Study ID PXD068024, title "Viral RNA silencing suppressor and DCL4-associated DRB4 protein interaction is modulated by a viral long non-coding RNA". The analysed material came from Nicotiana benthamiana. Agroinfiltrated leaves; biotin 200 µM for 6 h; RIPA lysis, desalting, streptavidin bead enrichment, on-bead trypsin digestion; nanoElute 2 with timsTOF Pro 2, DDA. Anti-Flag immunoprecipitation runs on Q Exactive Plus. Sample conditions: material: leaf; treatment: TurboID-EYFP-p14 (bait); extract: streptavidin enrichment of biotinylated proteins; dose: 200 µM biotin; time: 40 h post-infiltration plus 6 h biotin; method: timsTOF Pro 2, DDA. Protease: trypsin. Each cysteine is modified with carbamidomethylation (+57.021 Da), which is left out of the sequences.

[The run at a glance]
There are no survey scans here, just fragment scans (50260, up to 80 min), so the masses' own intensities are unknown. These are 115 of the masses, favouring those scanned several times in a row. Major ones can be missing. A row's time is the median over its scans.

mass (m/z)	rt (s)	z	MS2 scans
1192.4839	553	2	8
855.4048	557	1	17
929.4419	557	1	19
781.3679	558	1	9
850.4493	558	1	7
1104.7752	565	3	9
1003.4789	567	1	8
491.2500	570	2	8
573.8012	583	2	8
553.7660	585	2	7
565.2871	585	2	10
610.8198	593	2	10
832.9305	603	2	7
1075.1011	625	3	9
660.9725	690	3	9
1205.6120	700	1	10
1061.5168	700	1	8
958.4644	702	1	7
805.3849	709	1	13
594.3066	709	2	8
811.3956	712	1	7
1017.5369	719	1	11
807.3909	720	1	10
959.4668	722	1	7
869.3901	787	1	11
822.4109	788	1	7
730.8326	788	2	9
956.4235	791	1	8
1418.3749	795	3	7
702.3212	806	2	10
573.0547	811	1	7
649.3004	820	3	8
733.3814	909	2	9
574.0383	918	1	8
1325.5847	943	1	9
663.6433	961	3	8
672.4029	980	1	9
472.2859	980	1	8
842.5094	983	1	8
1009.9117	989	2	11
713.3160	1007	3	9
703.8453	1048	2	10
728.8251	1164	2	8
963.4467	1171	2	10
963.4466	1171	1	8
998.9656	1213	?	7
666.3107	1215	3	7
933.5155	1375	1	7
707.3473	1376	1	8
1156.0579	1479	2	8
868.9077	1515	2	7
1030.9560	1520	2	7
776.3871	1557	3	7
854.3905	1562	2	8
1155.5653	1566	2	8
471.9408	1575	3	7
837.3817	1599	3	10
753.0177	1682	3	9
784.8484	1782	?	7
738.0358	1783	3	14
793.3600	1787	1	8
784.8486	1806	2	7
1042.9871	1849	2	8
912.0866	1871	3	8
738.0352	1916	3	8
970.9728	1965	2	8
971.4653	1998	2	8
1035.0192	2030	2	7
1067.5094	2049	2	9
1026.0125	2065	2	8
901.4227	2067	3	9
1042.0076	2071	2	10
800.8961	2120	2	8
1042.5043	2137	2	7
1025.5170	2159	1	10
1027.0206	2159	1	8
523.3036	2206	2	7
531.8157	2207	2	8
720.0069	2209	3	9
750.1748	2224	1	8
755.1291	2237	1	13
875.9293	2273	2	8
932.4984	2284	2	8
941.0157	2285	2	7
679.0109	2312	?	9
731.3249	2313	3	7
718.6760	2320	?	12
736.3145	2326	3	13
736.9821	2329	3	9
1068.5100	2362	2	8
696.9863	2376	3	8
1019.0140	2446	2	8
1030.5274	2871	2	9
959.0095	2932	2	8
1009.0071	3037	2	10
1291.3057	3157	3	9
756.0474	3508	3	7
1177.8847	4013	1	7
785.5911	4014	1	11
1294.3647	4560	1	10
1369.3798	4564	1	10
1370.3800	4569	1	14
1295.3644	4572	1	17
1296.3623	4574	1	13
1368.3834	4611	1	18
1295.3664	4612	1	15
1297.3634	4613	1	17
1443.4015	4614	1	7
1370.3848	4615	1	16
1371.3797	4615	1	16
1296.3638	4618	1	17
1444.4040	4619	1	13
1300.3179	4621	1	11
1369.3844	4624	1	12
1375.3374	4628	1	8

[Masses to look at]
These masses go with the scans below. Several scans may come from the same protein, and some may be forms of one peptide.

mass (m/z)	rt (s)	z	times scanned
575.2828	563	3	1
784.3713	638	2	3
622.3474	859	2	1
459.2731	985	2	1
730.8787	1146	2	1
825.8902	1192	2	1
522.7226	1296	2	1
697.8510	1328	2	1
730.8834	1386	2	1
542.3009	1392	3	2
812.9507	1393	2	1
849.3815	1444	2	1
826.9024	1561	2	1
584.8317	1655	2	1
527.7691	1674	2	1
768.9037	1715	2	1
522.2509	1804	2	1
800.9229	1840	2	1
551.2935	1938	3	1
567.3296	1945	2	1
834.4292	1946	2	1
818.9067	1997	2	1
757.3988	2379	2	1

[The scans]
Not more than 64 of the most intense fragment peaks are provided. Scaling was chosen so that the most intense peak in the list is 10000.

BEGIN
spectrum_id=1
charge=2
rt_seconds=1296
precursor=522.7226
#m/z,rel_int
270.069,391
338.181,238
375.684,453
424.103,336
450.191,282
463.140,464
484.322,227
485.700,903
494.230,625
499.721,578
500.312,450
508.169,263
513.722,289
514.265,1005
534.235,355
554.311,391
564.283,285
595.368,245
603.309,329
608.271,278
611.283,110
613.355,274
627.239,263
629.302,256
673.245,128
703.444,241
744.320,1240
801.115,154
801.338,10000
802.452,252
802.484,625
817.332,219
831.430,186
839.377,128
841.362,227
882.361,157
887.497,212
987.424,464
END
Likeliest peptide: GWGDDGYFK (confidence 99%)
Protein: Cathepsin B-like (LOC104235278, A0A1U7XLD0, Nicotiana sylvestris)
Assignments: 485.700 (y8-NH3++); 513.722 (precursor-H2O++); 514.265 (y4); 611.283 (y5-H2O); 629.302 (y5); 744.320 (y6); 801.338 (y7); 987.424 (y8)

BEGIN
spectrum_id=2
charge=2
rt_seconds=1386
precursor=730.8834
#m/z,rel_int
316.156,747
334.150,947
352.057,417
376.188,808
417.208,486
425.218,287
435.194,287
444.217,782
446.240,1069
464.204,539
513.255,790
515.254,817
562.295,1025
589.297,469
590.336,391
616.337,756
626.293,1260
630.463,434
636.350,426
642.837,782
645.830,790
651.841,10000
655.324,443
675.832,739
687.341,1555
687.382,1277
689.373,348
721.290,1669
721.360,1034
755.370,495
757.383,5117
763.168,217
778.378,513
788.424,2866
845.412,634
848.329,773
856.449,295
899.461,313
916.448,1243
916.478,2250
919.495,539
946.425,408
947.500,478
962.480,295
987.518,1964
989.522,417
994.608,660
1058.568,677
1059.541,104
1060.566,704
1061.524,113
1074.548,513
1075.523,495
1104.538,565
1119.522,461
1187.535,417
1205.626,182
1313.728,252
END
Likeliest peptide: GTPFAAQTAAAN[Deamidated]AIR (confidence 90%)
Protein: Small ribosomal subunit protein uS11c (rps11, Q3C1M2, Nicotiana sylvestris)
Assignments: 616.337 (y6); 642.837 (y13-H2O++); 651.841 (y13++); 655.324 (b7-H2O); 687.382 (y7); 788.424 (y8); 845.412 (b9); 899.461 (y9-NH3); 916.448 (b10); 916.478 (y9); 987.518 (y10); 1058.568 (y11); 1205.626 (y12)

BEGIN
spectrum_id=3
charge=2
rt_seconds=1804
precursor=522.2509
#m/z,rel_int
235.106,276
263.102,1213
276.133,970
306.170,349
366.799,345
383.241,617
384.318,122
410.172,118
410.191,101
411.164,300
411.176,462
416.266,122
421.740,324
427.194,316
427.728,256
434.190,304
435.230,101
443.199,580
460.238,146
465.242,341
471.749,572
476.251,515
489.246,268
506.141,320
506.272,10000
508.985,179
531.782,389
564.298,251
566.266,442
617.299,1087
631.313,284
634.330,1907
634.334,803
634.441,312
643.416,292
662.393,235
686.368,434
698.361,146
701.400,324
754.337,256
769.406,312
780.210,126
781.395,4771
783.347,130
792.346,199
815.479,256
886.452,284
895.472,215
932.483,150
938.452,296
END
Likeliest peptide: DFFQPSFR (confidence 90%)
Protein: Uncharacterized protein LOC104222647 (LOC104222647, A0A1U7WC08, Nicotiana sylvestris)
Assignments: 235.106 (a2); 263.102 (b2); 276.133 (int FQ); 410.172 (b3); 489.246 (y4-NH3); 506.272 (y4); 617.299 (y5-NH3); 634.330 (y5); 781.395 (y6)

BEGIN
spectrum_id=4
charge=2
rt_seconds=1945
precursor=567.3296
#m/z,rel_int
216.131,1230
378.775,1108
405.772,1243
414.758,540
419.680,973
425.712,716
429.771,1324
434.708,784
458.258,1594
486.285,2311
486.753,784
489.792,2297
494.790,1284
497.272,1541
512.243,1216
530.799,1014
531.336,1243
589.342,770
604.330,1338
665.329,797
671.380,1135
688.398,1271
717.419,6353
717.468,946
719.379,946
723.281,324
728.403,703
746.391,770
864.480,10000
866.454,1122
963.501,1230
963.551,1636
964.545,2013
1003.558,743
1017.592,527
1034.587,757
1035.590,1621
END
Likeliest peptide: VAVFLTNLEK (confidence 98%)
Protein: LOW QUALITY PROTEIN: putative late blight resistance protein homolog R1B-16 (LOC104245886, A0A1U7YM25, Nicotiana sylvestris)
Assignments: 604.330 (y5); 717.419 (y6); 728.403 (b7-NH3); 864.480 (y7); 963.551 (y8); 1034.587 (y9)

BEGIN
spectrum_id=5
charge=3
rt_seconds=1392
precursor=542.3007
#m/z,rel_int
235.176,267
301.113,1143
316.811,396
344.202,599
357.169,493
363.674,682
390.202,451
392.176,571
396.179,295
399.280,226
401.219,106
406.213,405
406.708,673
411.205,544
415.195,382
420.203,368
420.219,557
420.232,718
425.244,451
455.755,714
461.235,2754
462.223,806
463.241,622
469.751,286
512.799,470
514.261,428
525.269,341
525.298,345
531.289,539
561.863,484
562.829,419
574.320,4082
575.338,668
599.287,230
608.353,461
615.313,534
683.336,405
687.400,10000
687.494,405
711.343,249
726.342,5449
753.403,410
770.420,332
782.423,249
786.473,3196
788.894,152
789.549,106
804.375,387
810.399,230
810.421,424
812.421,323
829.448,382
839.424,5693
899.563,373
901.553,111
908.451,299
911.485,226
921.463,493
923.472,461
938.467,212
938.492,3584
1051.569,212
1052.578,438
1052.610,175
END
Likeliest peptide: KPAEDGQLVILAAGDK (confidence 90%)
Protein: Glyoxylate/succinic semialdehyde reductase 1 (LOC104217511, A0A1U7VVX0, Nicotiana sylvestris)
Assignments: 301.113 (int DGQ); 344.202 (y7++); 363.674 (b7++); 390.202 (y4); 411.205 (b8-H2O++); 420.219 (b8++); 461.235 (y5); 469.751 (b9++); 574.320 (y6); 687.400 (y7); 726.342 (b7); 786.473 (y8); 839.424 (b8); 899.563 (y9); 921.463 (b9-NH3); 938.492 (b9); 1051.569 (b10)

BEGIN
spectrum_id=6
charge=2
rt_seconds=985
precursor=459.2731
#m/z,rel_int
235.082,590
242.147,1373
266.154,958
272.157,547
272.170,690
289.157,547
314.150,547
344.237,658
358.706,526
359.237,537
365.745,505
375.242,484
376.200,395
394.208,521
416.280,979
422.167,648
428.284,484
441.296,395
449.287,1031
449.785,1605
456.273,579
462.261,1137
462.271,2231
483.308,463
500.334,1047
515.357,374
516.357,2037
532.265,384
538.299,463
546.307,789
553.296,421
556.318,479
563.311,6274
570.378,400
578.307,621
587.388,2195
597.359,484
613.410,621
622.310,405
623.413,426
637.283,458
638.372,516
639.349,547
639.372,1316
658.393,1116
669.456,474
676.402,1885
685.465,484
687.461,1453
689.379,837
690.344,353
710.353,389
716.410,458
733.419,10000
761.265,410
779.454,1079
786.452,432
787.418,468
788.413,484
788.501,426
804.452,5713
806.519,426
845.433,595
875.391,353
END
Likeliest peptide: LAGLTSVTR (confidence 99%)
Protein: RBR-type E3 ubiquitin transferase (LOC107780529, A0A1S3YWY1, Nicotiana tabacum)
Assignments: 242.147 (b3); 272.157 (int GLT); 358.706 (y7-NH3++); 375.242 (y3); 428.284 (a5); 456.273 (b5); 462.271 (y4); 563.311 (y5); 658.393 (y6-H2O); 676.402 (y6); 733.419 (y7); 786.452 (y8-H2O); 787.418 (y8-NH3); 804.452 (y8)

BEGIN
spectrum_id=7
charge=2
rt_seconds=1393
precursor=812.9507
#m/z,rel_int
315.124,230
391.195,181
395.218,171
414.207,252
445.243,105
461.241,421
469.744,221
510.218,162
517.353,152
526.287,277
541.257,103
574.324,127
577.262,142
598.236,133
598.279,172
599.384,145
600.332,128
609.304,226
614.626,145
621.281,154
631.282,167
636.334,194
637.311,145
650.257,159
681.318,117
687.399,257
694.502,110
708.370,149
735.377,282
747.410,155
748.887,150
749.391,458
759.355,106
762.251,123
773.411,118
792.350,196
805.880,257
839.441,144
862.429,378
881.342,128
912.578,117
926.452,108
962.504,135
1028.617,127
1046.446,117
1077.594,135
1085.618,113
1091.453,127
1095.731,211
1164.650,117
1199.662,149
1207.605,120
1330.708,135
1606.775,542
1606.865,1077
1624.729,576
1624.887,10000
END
Same neutral mass as scan 5, in a different charge state and at about the same time. The peaks in common include scan 5's b8, b9++, y5, y6 and y7.
Likeliest peptide: KPAEDGQLVILAAGDK (confidence 90%)
Protein: Glyoxylate/succinic semialdehyde reductase 1 (LOC104217511, A0A1U7VVX0, Nicotiana sylvestris)
Assignments: 461.241 (y5); 469.744 (b9++); 526.287 (b10++); 541.257 (b5); 574.324 (y6); 598.279 (b6); 600.332 (y12++); 687.399 (y7); 748.887 (y15++); 839.441 (b8); 1164.650 (b11); 1199.662 (y12); 1624.887 (precursor)

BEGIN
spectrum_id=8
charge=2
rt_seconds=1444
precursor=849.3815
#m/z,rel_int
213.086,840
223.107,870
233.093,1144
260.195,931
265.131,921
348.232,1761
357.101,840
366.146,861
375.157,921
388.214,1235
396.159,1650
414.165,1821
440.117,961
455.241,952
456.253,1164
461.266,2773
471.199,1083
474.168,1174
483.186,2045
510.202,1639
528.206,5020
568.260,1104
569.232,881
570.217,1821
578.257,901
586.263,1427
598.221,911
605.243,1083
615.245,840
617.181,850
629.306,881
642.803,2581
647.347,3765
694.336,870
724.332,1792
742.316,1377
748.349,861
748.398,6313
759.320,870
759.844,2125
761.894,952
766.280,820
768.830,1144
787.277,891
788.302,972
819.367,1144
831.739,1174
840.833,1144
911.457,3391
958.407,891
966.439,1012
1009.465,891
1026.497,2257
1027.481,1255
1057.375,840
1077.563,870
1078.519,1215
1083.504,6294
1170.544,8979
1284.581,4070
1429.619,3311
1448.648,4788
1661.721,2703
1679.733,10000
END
Likeliest peptide: YSYNSGDYTWNSIK (confidence 99%)
Protein: AAA-ATPase At3g50940 (LOC107777233, A0A1S3YKD5, Nicotiana tabacum)
Assignments: 223.107 (a2); 233.093 (b2-H2O); 260.195 (y2); 396.159 (b3-H2O); 414.165 (b3); 461.266 (y4); 510.202 (b4-H2O); 528.206 (b4); 598.221 (b5-NH3); 615.245 (b5); 642.803 (y11++); 647.347 (y5); 724.332 (y12++); 748.398 (y6); 759.320 (y13-NH3++); 787.277 (b7); 911.457 (y7); 1009.465 (y8-NH3); 1026.497 (y8); 1083.504 (y9); 1170.544 (y10); 1284.581 (y11); 1429.619 (y12-H2O)

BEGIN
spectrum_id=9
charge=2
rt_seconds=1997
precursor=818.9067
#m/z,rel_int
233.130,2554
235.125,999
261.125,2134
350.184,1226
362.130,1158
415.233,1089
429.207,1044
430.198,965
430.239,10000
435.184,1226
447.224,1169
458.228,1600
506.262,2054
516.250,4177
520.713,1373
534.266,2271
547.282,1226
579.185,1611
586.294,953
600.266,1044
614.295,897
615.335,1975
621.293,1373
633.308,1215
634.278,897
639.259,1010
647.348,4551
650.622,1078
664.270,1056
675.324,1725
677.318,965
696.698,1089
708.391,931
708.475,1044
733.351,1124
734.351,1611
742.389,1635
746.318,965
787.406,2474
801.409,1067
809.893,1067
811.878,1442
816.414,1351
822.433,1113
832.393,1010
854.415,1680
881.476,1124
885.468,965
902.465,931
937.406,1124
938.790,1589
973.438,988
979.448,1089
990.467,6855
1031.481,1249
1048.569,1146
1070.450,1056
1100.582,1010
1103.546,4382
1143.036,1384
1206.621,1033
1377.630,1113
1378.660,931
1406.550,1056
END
Likeliest peptide: M[Oxidation]ISSVLSDINMPSAR (confidence 90%)
Protein: AAA-ATPase At3g50940 (LOC107777233, A0A1S3YKD5, Nicotiana tabacum)
Assignments: 233.130 (a2); 261.125 (b2); 430.239 (y4); 435.184 (b4); 506.262 (a5); 516.250 (b5-H2O); 534.266 (b5); 647.348 (b6); 675.324 (y6); 809.893 (precursor-H2O++); 973.438 (y9-NH3); 990.467 (y9); 1103.546 (y10)

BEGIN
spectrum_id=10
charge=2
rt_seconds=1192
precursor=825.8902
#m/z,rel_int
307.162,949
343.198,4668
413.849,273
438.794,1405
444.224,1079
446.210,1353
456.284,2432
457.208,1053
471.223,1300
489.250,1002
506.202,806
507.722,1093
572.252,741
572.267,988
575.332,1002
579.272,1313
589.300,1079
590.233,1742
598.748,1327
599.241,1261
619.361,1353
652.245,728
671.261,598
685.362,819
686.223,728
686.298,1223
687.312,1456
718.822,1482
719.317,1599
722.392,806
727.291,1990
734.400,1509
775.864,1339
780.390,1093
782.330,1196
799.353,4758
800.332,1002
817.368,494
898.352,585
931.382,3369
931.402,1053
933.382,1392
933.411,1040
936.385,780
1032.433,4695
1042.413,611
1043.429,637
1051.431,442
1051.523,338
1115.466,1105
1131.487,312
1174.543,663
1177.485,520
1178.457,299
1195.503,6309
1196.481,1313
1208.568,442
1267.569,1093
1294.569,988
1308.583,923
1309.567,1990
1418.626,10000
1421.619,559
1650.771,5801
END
Likeliest peptide: TLQIYTMNNEHMR (confidence 99%)
Protein: AAA-ATPase At3g50940 (LOC107777233, A0A1S3YKD5, Nicotiana tabacum)
Assignments: 343.198 (b3); 456.284 (b4); 507.722 (y8-H2O++); 572.267 (y4); 686.298 (y5); 718.822 (y11++); 719.317 (y11++ 13C); 782.330 (y6-H2O); 800.332 (y6); 817.368 (precursor-NH3++); 931.382 (y7); 1032.433 (y8); 1177.485 (y9-H2O); 1178.457 (y9-NH3); 1195.503 (y9); 1208.568 (b10); 1308.583 (y10); 1418.626 (y11-H2O); 1650.771 (precursor)

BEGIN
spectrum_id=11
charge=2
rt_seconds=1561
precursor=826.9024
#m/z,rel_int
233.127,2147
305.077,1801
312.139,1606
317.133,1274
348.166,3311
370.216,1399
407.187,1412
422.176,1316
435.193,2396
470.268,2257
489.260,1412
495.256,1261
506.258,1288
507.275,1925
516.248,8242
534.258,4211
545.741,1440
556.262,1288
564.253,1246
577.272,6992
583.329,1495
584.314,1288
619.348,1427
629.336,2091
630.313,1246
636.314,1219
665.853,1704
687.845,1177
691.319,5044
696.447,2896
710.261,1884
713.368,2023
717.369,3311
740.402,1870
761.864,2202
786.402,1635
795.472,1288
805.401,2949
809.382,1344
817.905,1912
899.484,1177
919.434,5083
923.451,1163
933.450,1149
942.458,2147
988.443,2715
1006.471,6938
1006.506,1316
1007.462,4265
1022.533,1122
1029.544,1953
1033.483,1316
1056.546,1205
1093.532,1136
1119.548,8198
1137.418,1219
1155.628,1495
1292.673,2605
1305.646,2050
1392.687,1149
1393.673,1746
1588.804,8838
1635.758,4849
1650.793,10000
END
Compared with scan 9, this peptide measures about 15.99 Da heavier. Recurring here: scan 9's b4 and b5. Moved by the same mass: scan 9's y6 to 691.319, y9 to 1006.471, y10 to 1119.548.
Likeliest peptide: M[Oxidation]ISSVLSDINM[Oxidation]PSAR (confidence 98%)
Protein: AAA-ATPase At3g50940 (LOC107777233, A0A1S3YKD5, Nicotiana tabacum)
Assignments: 435.193 (b4); 516.248 (b5-H2O); 534.258 (b5); 577.272 (y5); 629.336 (b6-H2O); 687.845 (y13-H2O++); 691.319 (y6); 740.402 (y7-CH4SO); 786.402 (y7-H2O); 817.905 (precursor-H2O++); 919.434 (y8); 988.443 (y9-H2O); 1006.471 (y9); 1119.548 (y10); 1305.646 (y12); 1392.687 (y13)

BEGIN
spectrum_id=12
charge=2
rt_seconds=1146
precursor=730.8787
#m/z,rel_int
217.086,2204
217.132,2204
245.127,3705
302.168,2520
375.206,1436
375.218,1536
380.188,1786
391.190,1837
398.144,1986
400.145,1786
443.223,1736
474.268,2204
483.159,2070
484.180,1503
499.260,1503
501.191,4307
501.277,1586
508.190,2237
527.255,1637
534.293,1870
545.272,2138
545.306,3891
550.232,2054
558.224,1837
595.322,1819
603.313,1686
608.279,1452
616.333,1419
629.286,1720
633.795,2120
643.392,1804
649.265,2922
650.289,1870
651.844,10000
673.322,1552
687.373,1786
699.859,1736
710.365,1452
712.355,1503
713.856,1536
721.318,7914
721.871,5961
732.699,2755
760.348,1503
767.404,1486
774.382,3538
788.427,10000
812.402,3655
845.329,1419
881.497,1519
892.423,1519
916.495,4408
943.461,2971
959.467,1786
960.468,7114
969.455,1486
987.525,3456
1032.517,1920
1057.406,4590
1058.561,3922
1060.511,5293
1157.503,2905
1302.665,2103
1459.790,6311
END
Same precursor as scan 2, but 4 min earlier. Recurring here: that scan's y6, y7, y8, y9, y10, y11 and y13++.
Likeliest peptide: GTPFAAQTAAAN[Deamidated]AIR (confidence 90%)
Protein: Small ribosomal subunit protein uS11c (rps11, Q3C1M2, Nicotiana sylvestris)
Assignments: 474.268 (y4); 527.255 (b6-H2O); 545.272 (b6); 545.306 (y5); 603.313 (y12++); 616.333 (y6); 651.844 (y13++); 673.322 (b7); 687.373 (y7); 721.871 (precursor-H2O++); 774.382 (b8); 788.427 (y8); 916.495 (y9); 987.525 (y10); 1058.561 (y11); 1302.665 (y13)

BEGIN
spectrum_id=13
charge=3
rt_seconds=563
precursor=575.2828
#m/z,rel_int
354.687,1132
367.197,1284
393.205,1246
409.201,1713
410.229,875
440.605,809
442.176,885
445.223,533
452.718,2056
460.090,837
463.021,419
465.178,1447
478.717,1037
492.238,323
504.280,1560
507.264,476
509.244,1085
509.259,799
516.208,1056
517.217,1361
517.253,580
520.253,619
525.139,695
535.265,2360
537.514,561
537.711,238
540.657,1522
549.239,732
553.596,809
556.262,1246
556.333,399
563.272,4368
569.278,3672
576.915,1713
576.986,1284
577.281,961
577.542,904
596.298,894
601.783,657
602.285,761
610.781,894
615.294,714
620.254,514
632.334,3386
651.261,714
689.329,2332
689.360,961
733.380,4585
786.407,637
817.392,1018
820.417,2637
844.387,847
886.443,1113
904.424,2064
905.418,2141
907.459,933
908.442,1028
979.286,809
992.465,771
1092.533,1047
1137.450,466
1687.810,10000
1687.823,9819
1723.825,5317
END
Likeliest peptide: RTNYPGQSSTQSELR (confidence 99%)
Protein: AAA-ATPase At3g50940 (LOC107777233, A0A1S3YKD5, Nicotiana tabacum)
Assignments: 367.197 (y6++); 409.201 (b7++); 445.223 (y8-H2O++); 452.718 (b8++); 504.280 (y4); 507.264 (a4); 509.259 (y9-H2O++); 517.253 (b4-H2O); 535.265 (b4); 569.278 (precursor-H2O+++); 601.783 (b11-H2O++); 602.285 (b11-NH3++); 610.781 (b11++); 615.294 (b5-NH3); 632.334 (y5); 689.329 (b6); 733.380 (y6); 817.392 (b7); 820.417 (y7); 904.424 (b8); 907.459 (y8); 1092.533 (y10)

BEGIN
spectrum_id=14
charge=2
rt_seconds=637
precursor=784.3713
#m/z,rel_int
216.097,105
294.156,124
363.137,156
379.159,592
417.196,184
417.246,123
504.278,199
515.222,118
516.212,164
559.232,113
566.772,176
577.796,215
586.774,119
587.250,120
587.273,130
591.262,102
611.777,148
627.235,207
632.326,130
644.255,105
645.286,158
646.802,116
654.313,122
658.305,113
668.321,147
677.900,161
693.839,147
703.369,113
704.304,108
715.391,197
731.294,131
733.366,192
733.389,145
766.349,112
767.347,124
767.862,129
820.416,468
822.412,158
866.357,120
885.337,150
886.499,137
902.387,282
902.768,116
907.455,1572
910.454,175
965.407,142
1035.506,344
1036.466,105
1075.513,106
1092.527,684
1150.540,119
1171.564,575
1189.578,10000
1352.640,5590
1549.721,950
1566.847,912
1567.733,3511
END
Relative to scan 13, the neutral mass is about 156.10 Da lighter. The peaks in common include scan 13's y4, y6, y7, y8 and y10. Shifted by that mass: scan 13's b4 to 379.159 (b3 here).
Likeliest peptide: TNYPGQSSTQSELR (confidence 99%)
Protein: AAA-ATPase At3g50940 (LOC107777233, A0A1S3YKD5, Nicotiana tabacum)
Assignments: 216.097 (b2); 379.159 (b3); 417.246 (y3); 504.278 (y4); 515.222 (b5-H2O); 516.212 (b5-NH3); 586.774 (y11-NH3++); 587.273 (y11-NH3++ 13C); 668.321 (y12-NH3++); 731.294 (b7-NH3); 733.389 (y6); 820.416 (y7); 907.455 (y8); 1035.506 (y9); 1075.513 (y10-NH3); 1092.527 (y10); 1171.564 (y11-H2O); 1189.578 (y11); 1352.640 (y12); 1567.733 (precursor)

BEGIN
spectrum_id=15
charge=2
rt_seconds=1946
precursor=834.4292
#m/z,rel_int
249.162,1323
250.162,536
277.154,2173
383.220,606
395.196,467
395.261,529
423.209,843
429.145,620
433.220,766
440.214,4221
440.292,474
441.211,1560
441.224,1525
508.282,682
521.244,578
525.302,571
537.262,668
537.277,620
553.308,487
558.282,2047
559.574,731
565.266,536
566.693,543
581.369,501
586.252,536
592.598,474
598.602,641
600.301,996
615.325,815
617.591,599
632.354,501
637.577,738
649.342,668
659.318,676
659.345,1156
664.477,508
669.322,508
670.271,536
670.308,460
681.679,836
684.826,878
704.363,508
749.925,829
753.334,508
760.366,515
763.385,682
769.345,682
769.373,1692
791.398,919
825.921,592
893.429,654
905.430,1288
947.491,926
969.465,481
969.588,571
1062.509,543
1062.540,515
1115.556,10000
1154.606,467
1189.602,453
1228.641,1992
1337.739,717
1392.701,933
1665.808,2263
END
Likeliest peptide: IYYLPLSDEQVAEK (confidence 90%)
Protein: Uncharacterized protein LOC104222647 (LOC104222647, A0A1U7WC08, Nicotiana sylvestris)
Assignments: 249.162 (a2); 277.154 (b2); 440.214 (b3); 558.282 (y10++); 670.308 (int PLSDEQ); 769.373 (y13-NH3++); 825.921 (precursor-NH3++); 947.491 (b8-H2O); 1115.556 (y10); 1228.641 (y11); 1392.701 (b12)

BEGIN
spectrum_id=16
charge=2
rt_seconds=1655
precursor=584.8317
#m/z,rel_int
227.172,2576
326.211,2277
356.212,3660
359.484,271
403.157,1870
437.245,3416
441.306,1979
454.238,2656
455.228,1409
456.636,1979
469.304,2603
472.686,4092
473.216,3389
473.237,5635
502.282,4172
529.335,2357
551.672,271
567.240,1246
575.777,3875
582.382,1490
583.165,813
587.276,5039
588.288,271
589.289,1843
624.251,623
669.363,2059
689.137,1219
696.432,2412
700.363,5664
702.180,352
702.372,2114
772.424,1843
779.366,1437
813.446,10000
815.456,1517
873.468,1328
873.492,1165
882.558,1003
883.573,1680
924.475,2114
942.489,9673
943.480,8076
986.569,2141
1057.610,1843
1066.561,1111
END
Likeliest peptide: LIEILNPDNK (confidence 99%)
Protein: a variant or close relative of Phospho-2-dehydro-3-deoxyheptonate aldolase (LOC104220563, A0A1U7VXQ8, Nicotiana sylvestris)
Assignments: 227.172 (b2); 356.212 (b3); 441.306 (a4); 455.228 (y4-H2O); 469.304 (b4); 473.237 (y4); 582.382 (b5); 587.276 (y5); 696.432 (b6); 700.363 (y6); 813.446 (y7); 924.475 (y8-H2O); 942.489 (y8)

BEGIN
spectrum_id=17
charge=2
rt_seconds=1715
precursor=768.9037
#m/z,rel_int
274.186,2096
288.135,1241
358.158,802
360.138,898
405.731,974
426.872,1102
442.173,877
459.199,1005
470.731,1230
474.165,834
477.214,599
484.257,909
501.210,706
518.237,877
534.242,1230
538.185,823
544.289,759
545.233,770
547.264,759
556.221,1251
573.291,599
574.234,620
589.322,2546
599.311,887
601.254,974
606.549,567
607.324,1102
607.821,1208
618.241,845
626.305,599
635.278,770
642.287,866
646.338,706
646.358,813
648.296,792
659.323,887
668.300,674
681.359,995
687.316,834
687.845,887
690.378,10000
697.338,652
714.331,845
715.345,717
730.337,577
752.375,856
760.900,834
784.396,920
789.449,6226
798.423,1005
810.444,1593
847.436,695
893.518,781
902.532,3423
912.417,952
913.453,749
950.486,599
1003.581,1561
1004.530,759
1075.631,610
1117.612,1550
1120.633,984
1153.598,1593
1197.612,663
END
Likeliest peptide: ASFNNTIVTVTDVR (confidence 99%)
Protein: Small ribosomal subunit protein uS11c (rps11, Q3C1M2, Nicotiana sylvestris)
Assignments: 274.186 (y2); 288.135 (b3-H2O); 589.322 (y5); 607.324 (y11-H2O++); 607.821 (y11-NH3++); 618.241 (b6-NH3); 635.278 (b6); 681.359 (y12-NH3++); 690.378 (y6); 789.449 (y7); 847.436 (b8); 902.532 (y8); 1003.581 (y9); 1117.612 (y10)

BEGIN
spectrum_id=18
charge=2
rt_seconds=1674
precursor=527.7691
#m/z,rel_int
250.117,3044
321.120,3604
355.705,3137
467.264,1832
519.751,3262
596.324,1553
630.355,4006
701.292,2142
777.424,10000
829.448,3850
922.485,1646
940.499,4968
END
Likeliest peptide: NYFENLVR (confidence 85%) / another sequence or form (confidence 15%)
Protein: RBR-type E3 ubiquitin transferase (LOC107780529, A0A1S3YWY1, Nicotiana tabacum)
Assignments: 250.117 (a2); 630.355 (y5); 777.424 (y6); 922.485 (y7-H2O); 940.499 (y7)

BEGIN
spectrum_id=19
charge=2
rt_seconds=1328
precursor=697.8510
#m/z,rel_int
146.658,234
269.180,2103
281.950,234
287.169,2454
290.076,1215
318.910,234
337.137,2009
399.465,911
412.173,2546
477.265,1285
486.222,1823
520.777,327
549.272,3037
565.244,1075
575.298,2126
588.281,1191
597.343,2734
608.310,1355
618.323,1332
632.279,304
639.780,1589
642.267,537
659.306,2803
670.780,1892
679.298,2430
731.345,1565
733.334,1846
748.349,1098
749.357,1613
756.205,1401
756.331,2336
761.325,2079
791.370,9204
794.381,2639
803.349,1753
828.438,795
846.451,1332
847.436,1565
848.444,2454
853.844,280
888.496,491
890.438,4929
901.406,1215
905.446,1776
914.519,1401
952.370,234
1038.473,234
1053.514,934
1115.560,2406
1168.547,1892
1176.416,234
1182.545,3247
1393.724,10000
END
Likeliest peptide: VLEYVNQLCEK (confidence 50%) / VIEYVNQLCEK (confidence 50%)
Protein: Aspartic proteinase A1-like isoform X1 (LOC104221891, A0A1U7WAT0, Nicotiana sylvestris)
Assignments for the leading candidate: 549.272 (y4); 659.306 (y5-H2O); 791.370 (y6); 828.438 (b7-H2O); 846.451 (b7); 890.438 (y7); 1053.514 (y8); 1182.545 (y9)

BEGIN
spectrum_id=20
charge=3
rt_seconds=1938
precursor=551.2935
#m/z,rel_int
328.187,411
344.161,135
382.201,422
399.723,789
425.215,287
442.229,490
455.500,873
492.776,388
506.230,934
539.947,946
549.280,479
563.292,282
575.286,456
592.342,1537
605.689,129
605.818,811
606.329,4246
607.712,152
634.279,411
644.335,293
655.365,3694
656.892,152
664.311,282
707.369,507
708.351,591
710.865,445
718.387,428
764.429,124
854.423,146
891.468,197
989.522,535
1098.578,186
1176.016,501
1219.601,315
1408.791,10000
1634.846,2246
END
Likeliest peptide: DQVVLDKFN[Deamidated]GIQFK (confidence 99%)
Protein: AAA-ATPase At3g50940 (LOC107777233, A0A1S3YKD5, Nicotiana tabacum)
Assignments: 328.187 (int VLD); 399.723 (b7++); 442.229 (b4); 549.280 (y9++); 592.342 (y5); 605.818 (y10++); 655.365 (y11++); 707.369 (y6); 1408.791 (y12)

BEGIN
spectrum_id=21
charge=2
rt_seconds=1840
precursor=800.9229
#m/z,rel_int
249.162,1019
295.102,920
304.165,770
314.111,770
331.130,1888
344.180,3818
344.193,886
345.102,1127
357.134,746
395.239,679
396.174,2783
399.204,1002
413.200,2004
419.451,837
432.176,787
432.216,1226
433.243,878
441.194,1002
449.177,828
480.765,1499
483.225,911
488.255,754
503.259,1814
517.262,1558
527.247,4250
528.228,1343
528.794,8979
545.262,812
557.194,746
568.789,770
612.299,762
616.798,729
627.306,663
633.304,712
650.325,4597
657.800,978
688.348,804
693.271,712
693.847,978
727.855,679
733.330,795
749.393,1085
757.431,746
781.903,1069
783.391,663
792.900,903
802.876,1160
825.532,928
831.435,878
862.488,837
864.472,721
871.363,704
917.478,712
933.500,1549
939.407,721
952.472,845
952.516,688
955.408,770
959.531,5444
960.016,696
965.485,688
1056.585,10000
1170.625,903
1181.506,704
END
Likeliest peptide: TLESNPPLVFAGEAR (confidence 99%)
Protein: Phospho-2-dehydro-3-deoxyheptonate aldolase (LOC104220563, A0A1U7VXQ8, Nicotiana sylvestris)
Assignments: 344.180 (b3); 413.200 (b4-H2O); 432.216 (y4); 503.259 (y5); 517.262 (a5); 527.247 (b5-H2O); 528.228 (b5-NH3); 528.794 (y10++); 545.262 (b5); 633.304 (y6-NH3); 650.325 (y6); 693.847 (y13++); 749.393 (y7); 862.488 (y8); 933.500 (b9-H2O); 959.531 (y9); 1056.585 (y10); 1170.625 (y11)

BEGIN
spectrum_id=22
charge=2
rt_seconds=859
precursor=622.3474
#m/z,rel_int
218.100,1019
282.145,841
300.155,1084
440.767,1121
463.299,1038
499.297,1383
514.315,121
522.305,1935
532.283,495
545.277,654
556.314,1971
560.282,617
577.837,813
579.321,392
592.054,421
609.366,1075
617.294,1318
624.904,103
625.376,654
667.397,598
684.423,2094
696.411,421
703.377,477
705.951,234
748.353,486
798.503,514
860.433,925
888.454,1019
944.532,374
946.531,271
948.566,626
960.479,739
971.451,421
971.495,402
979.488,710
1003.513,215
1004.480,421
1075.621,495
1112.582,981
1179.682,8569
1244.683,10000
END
Likeliest peptide: AEVM[Oxidation]IKGPGLGR (confidence 90%)
Protein: Small ribosomal subunit protein uS11c (rps11, Q3C1M2, Nicotiana sylvestris)
Assignments: 282.145 (b3-H2O); 300.155 (b3); 499.297 (y5); 522.305 (y10++); 532.283 (a5); 556.314 (y6); 560.282 (b5); 667.397 (y7-NH3); 684.423 (y7); 944.532 (y9)

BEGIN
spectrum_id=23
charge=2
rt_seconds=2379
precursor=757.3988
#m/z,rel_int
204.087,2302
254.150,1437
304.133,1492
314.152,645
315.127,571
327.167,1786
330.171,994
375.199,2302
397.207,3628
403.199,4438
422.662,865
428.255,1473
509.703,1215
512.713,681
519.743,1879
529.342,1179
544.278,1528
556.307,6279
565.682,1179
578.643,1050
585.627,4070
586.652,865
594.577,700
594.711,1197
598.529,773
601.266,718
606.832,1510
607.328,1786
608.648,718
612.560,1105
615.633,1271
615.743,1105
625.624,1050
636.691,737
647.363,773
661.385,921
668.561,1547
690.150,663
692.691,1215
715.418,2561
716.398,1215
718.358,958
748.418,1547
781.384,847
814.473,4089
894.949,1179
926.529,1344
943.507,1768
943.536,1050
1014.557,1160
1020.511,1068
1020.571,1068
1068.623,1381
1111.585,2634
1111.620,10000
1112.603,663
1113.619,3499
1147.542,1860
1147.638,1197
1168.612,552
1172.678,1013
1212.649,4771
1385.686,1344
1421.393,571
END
Likeliest peptide: AMVTPAEVGEQLLR (confidence 99%)
Protein: AAA-ATPase At3g50940 (LOC107777233, A0A1S3YKD5, Nicotiana tabacum)
Assignments: 315.127 (int GEQ); 397.207 (int PAEV); 403.199 (b4); 529.342 (y4); 556.307 (y10++); 606.832 (y11++); 607.328 (y11++ 13C); 647.363 (y12-H2O++); 715.418 (y6); 781.384 (b8-H2O); 814.473 (y7); 943.507 (y8); 1014.557 (y9); 1111.620 (y10); 1212.649 (y11)

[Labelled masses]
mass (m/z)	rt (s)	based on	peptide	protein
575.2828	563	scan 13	RTNYPGQSSTQSELR	AAA-ATPase At3g50940 (A0A1S3YKD5)
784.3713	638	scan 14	TNYPGQSSTQSELR	AAA-ATPase At3g50940 (A0A1S3YKD5)
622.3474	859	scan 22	AEVM[Oxidation]IKGPGLGR	rps11
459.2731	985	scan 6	LAGLTSVTR	RBR-type E3 ubiquitin transferase (A0A1S3YWY1)
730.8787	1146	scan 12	GTPFAAQTAAAN[Deamidated]AIR	rps11
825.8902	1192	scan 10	TLQIYTMNNEHMR	AAA-ATPase At3g50940 (A0A1S3YKD5)
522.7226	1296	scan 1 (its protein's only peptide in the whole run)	GWGDDGYFK	Cathepsin B-like (A0A1U7XLD0) (rests on one peptide)
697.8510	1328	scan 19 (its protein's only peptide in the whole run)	VLEYVNQLCEK (I or L uncertain)	Aspartic proteinase A1-like isoform X1 (A0A1U7WAT0) (rests on one peptide)
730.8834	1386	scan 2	GTPFAAQTAAAN[Deamidated]AIR	rps11
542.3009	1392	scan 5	KPAEDGQLVILAAGDK	Glyoxylate/succinic semialdehyde reductase 1 (A0A1U7VVX0)
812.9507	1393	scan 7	KPAEDGQLVILAAGDK	Glyoxylate/succinic semialdehyde reductase 1 (A0A1U7VVX0)
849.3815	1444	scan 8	YSYNSGDYTWNSIK	AAA-ATPase At3g50940 (A0A1S3YKD5)
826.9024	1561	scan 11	M[Oxidation]ISSVLSDINM[Oxidation]PSAR	AAA-ATPase At3g50940 (A0A1S3YKD5)
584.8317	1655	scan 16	LIEILNPDNK	a variant or close relative of Phospho-2-dehydro-3-deoxyheptonate aldolase (A0A1U7VXQ8)
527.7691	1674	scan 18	NYFENLVR	RBR-type E3 ubiquitin transferase (A0A1S3YWY1)
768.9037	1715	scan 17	ASFNNTIVTVTDVR	rps11
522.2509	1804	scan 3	DFFQPSFR	Uncharacterized protein LOC104222647 (A0A1U7WC08)
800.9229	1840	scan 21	TLESNPPLVFAGEAR	Phospho-2-dehydro-3-deoxyheptonate aldolase (A0A1U7VXQ8)
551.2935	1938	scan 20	DQVVLDKFN[Deamidated]GIQFK	AAA-ATPase At3g50940 (A0A1S3YKD5)
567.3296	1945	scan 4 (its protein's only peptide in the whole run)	VAVFLTNLEK	LOW QUALITY PROTEIN: putative late blight resistance protein homolog R1B-16 (A0A1U7YM25) (rests on one peptide)
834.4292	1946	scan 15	IYYLPLSDEQVAEK	Uncharacterized protein LOC104222647 (A0A1U7WC08)
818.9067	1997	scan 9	M[Oxidation]ISSVLSDINMPSAR	AAA-ATPase At3g50940 (A0A1S3YKD5)
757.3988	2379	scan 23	AMVTPAEVGEQLLR	AAA-ATPase At3g50940 (A0A1S3YKD5)

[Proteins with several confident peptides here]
- Scans 2, 12, 17 and 22: 3 peptides of Small ribosomal subunit protein uS11c (rps11, Q3C1M2, Nicotiana sylvestris). These scans cover residues 34-47, 67-81 and 91-102 of its 138 residues.
- Scans 3 and 15: 2 peptides of Uncharacterized protein LOC104222647 (LOC104222647, A0A1U7WC08, Nicotiana sylvestris). These scans cover residues 594-601 and 786-799 of its 809 residues.
- Scans 6 and 18: 2 peptides of RBR-type E3 ubiquitin transferase (LOC107780529, A0A1S3YWY1, Nicotiana tabacum). These scans cover residues 497-513 of its 555 residues.
- Scans 8, 9, 10, 11, 13, 14, 20 and 23: 7 peptides of AAA-ATPase At3g50940 (LOC107777233, A0A1S3YKD5, Nicotiana tabacum). These scans cover residues 1-15, 114-127, 139-153, 188-200, 202-215 and 439-452 of its 502 residues.
- Scans 16 and 21: 2 peptides of Phospho-2-dehydro-3-deoxyheptonate aldolase (LOC104220563, A0A1U7VXQ8, Nicotiana sylvestris) or of its close relatives.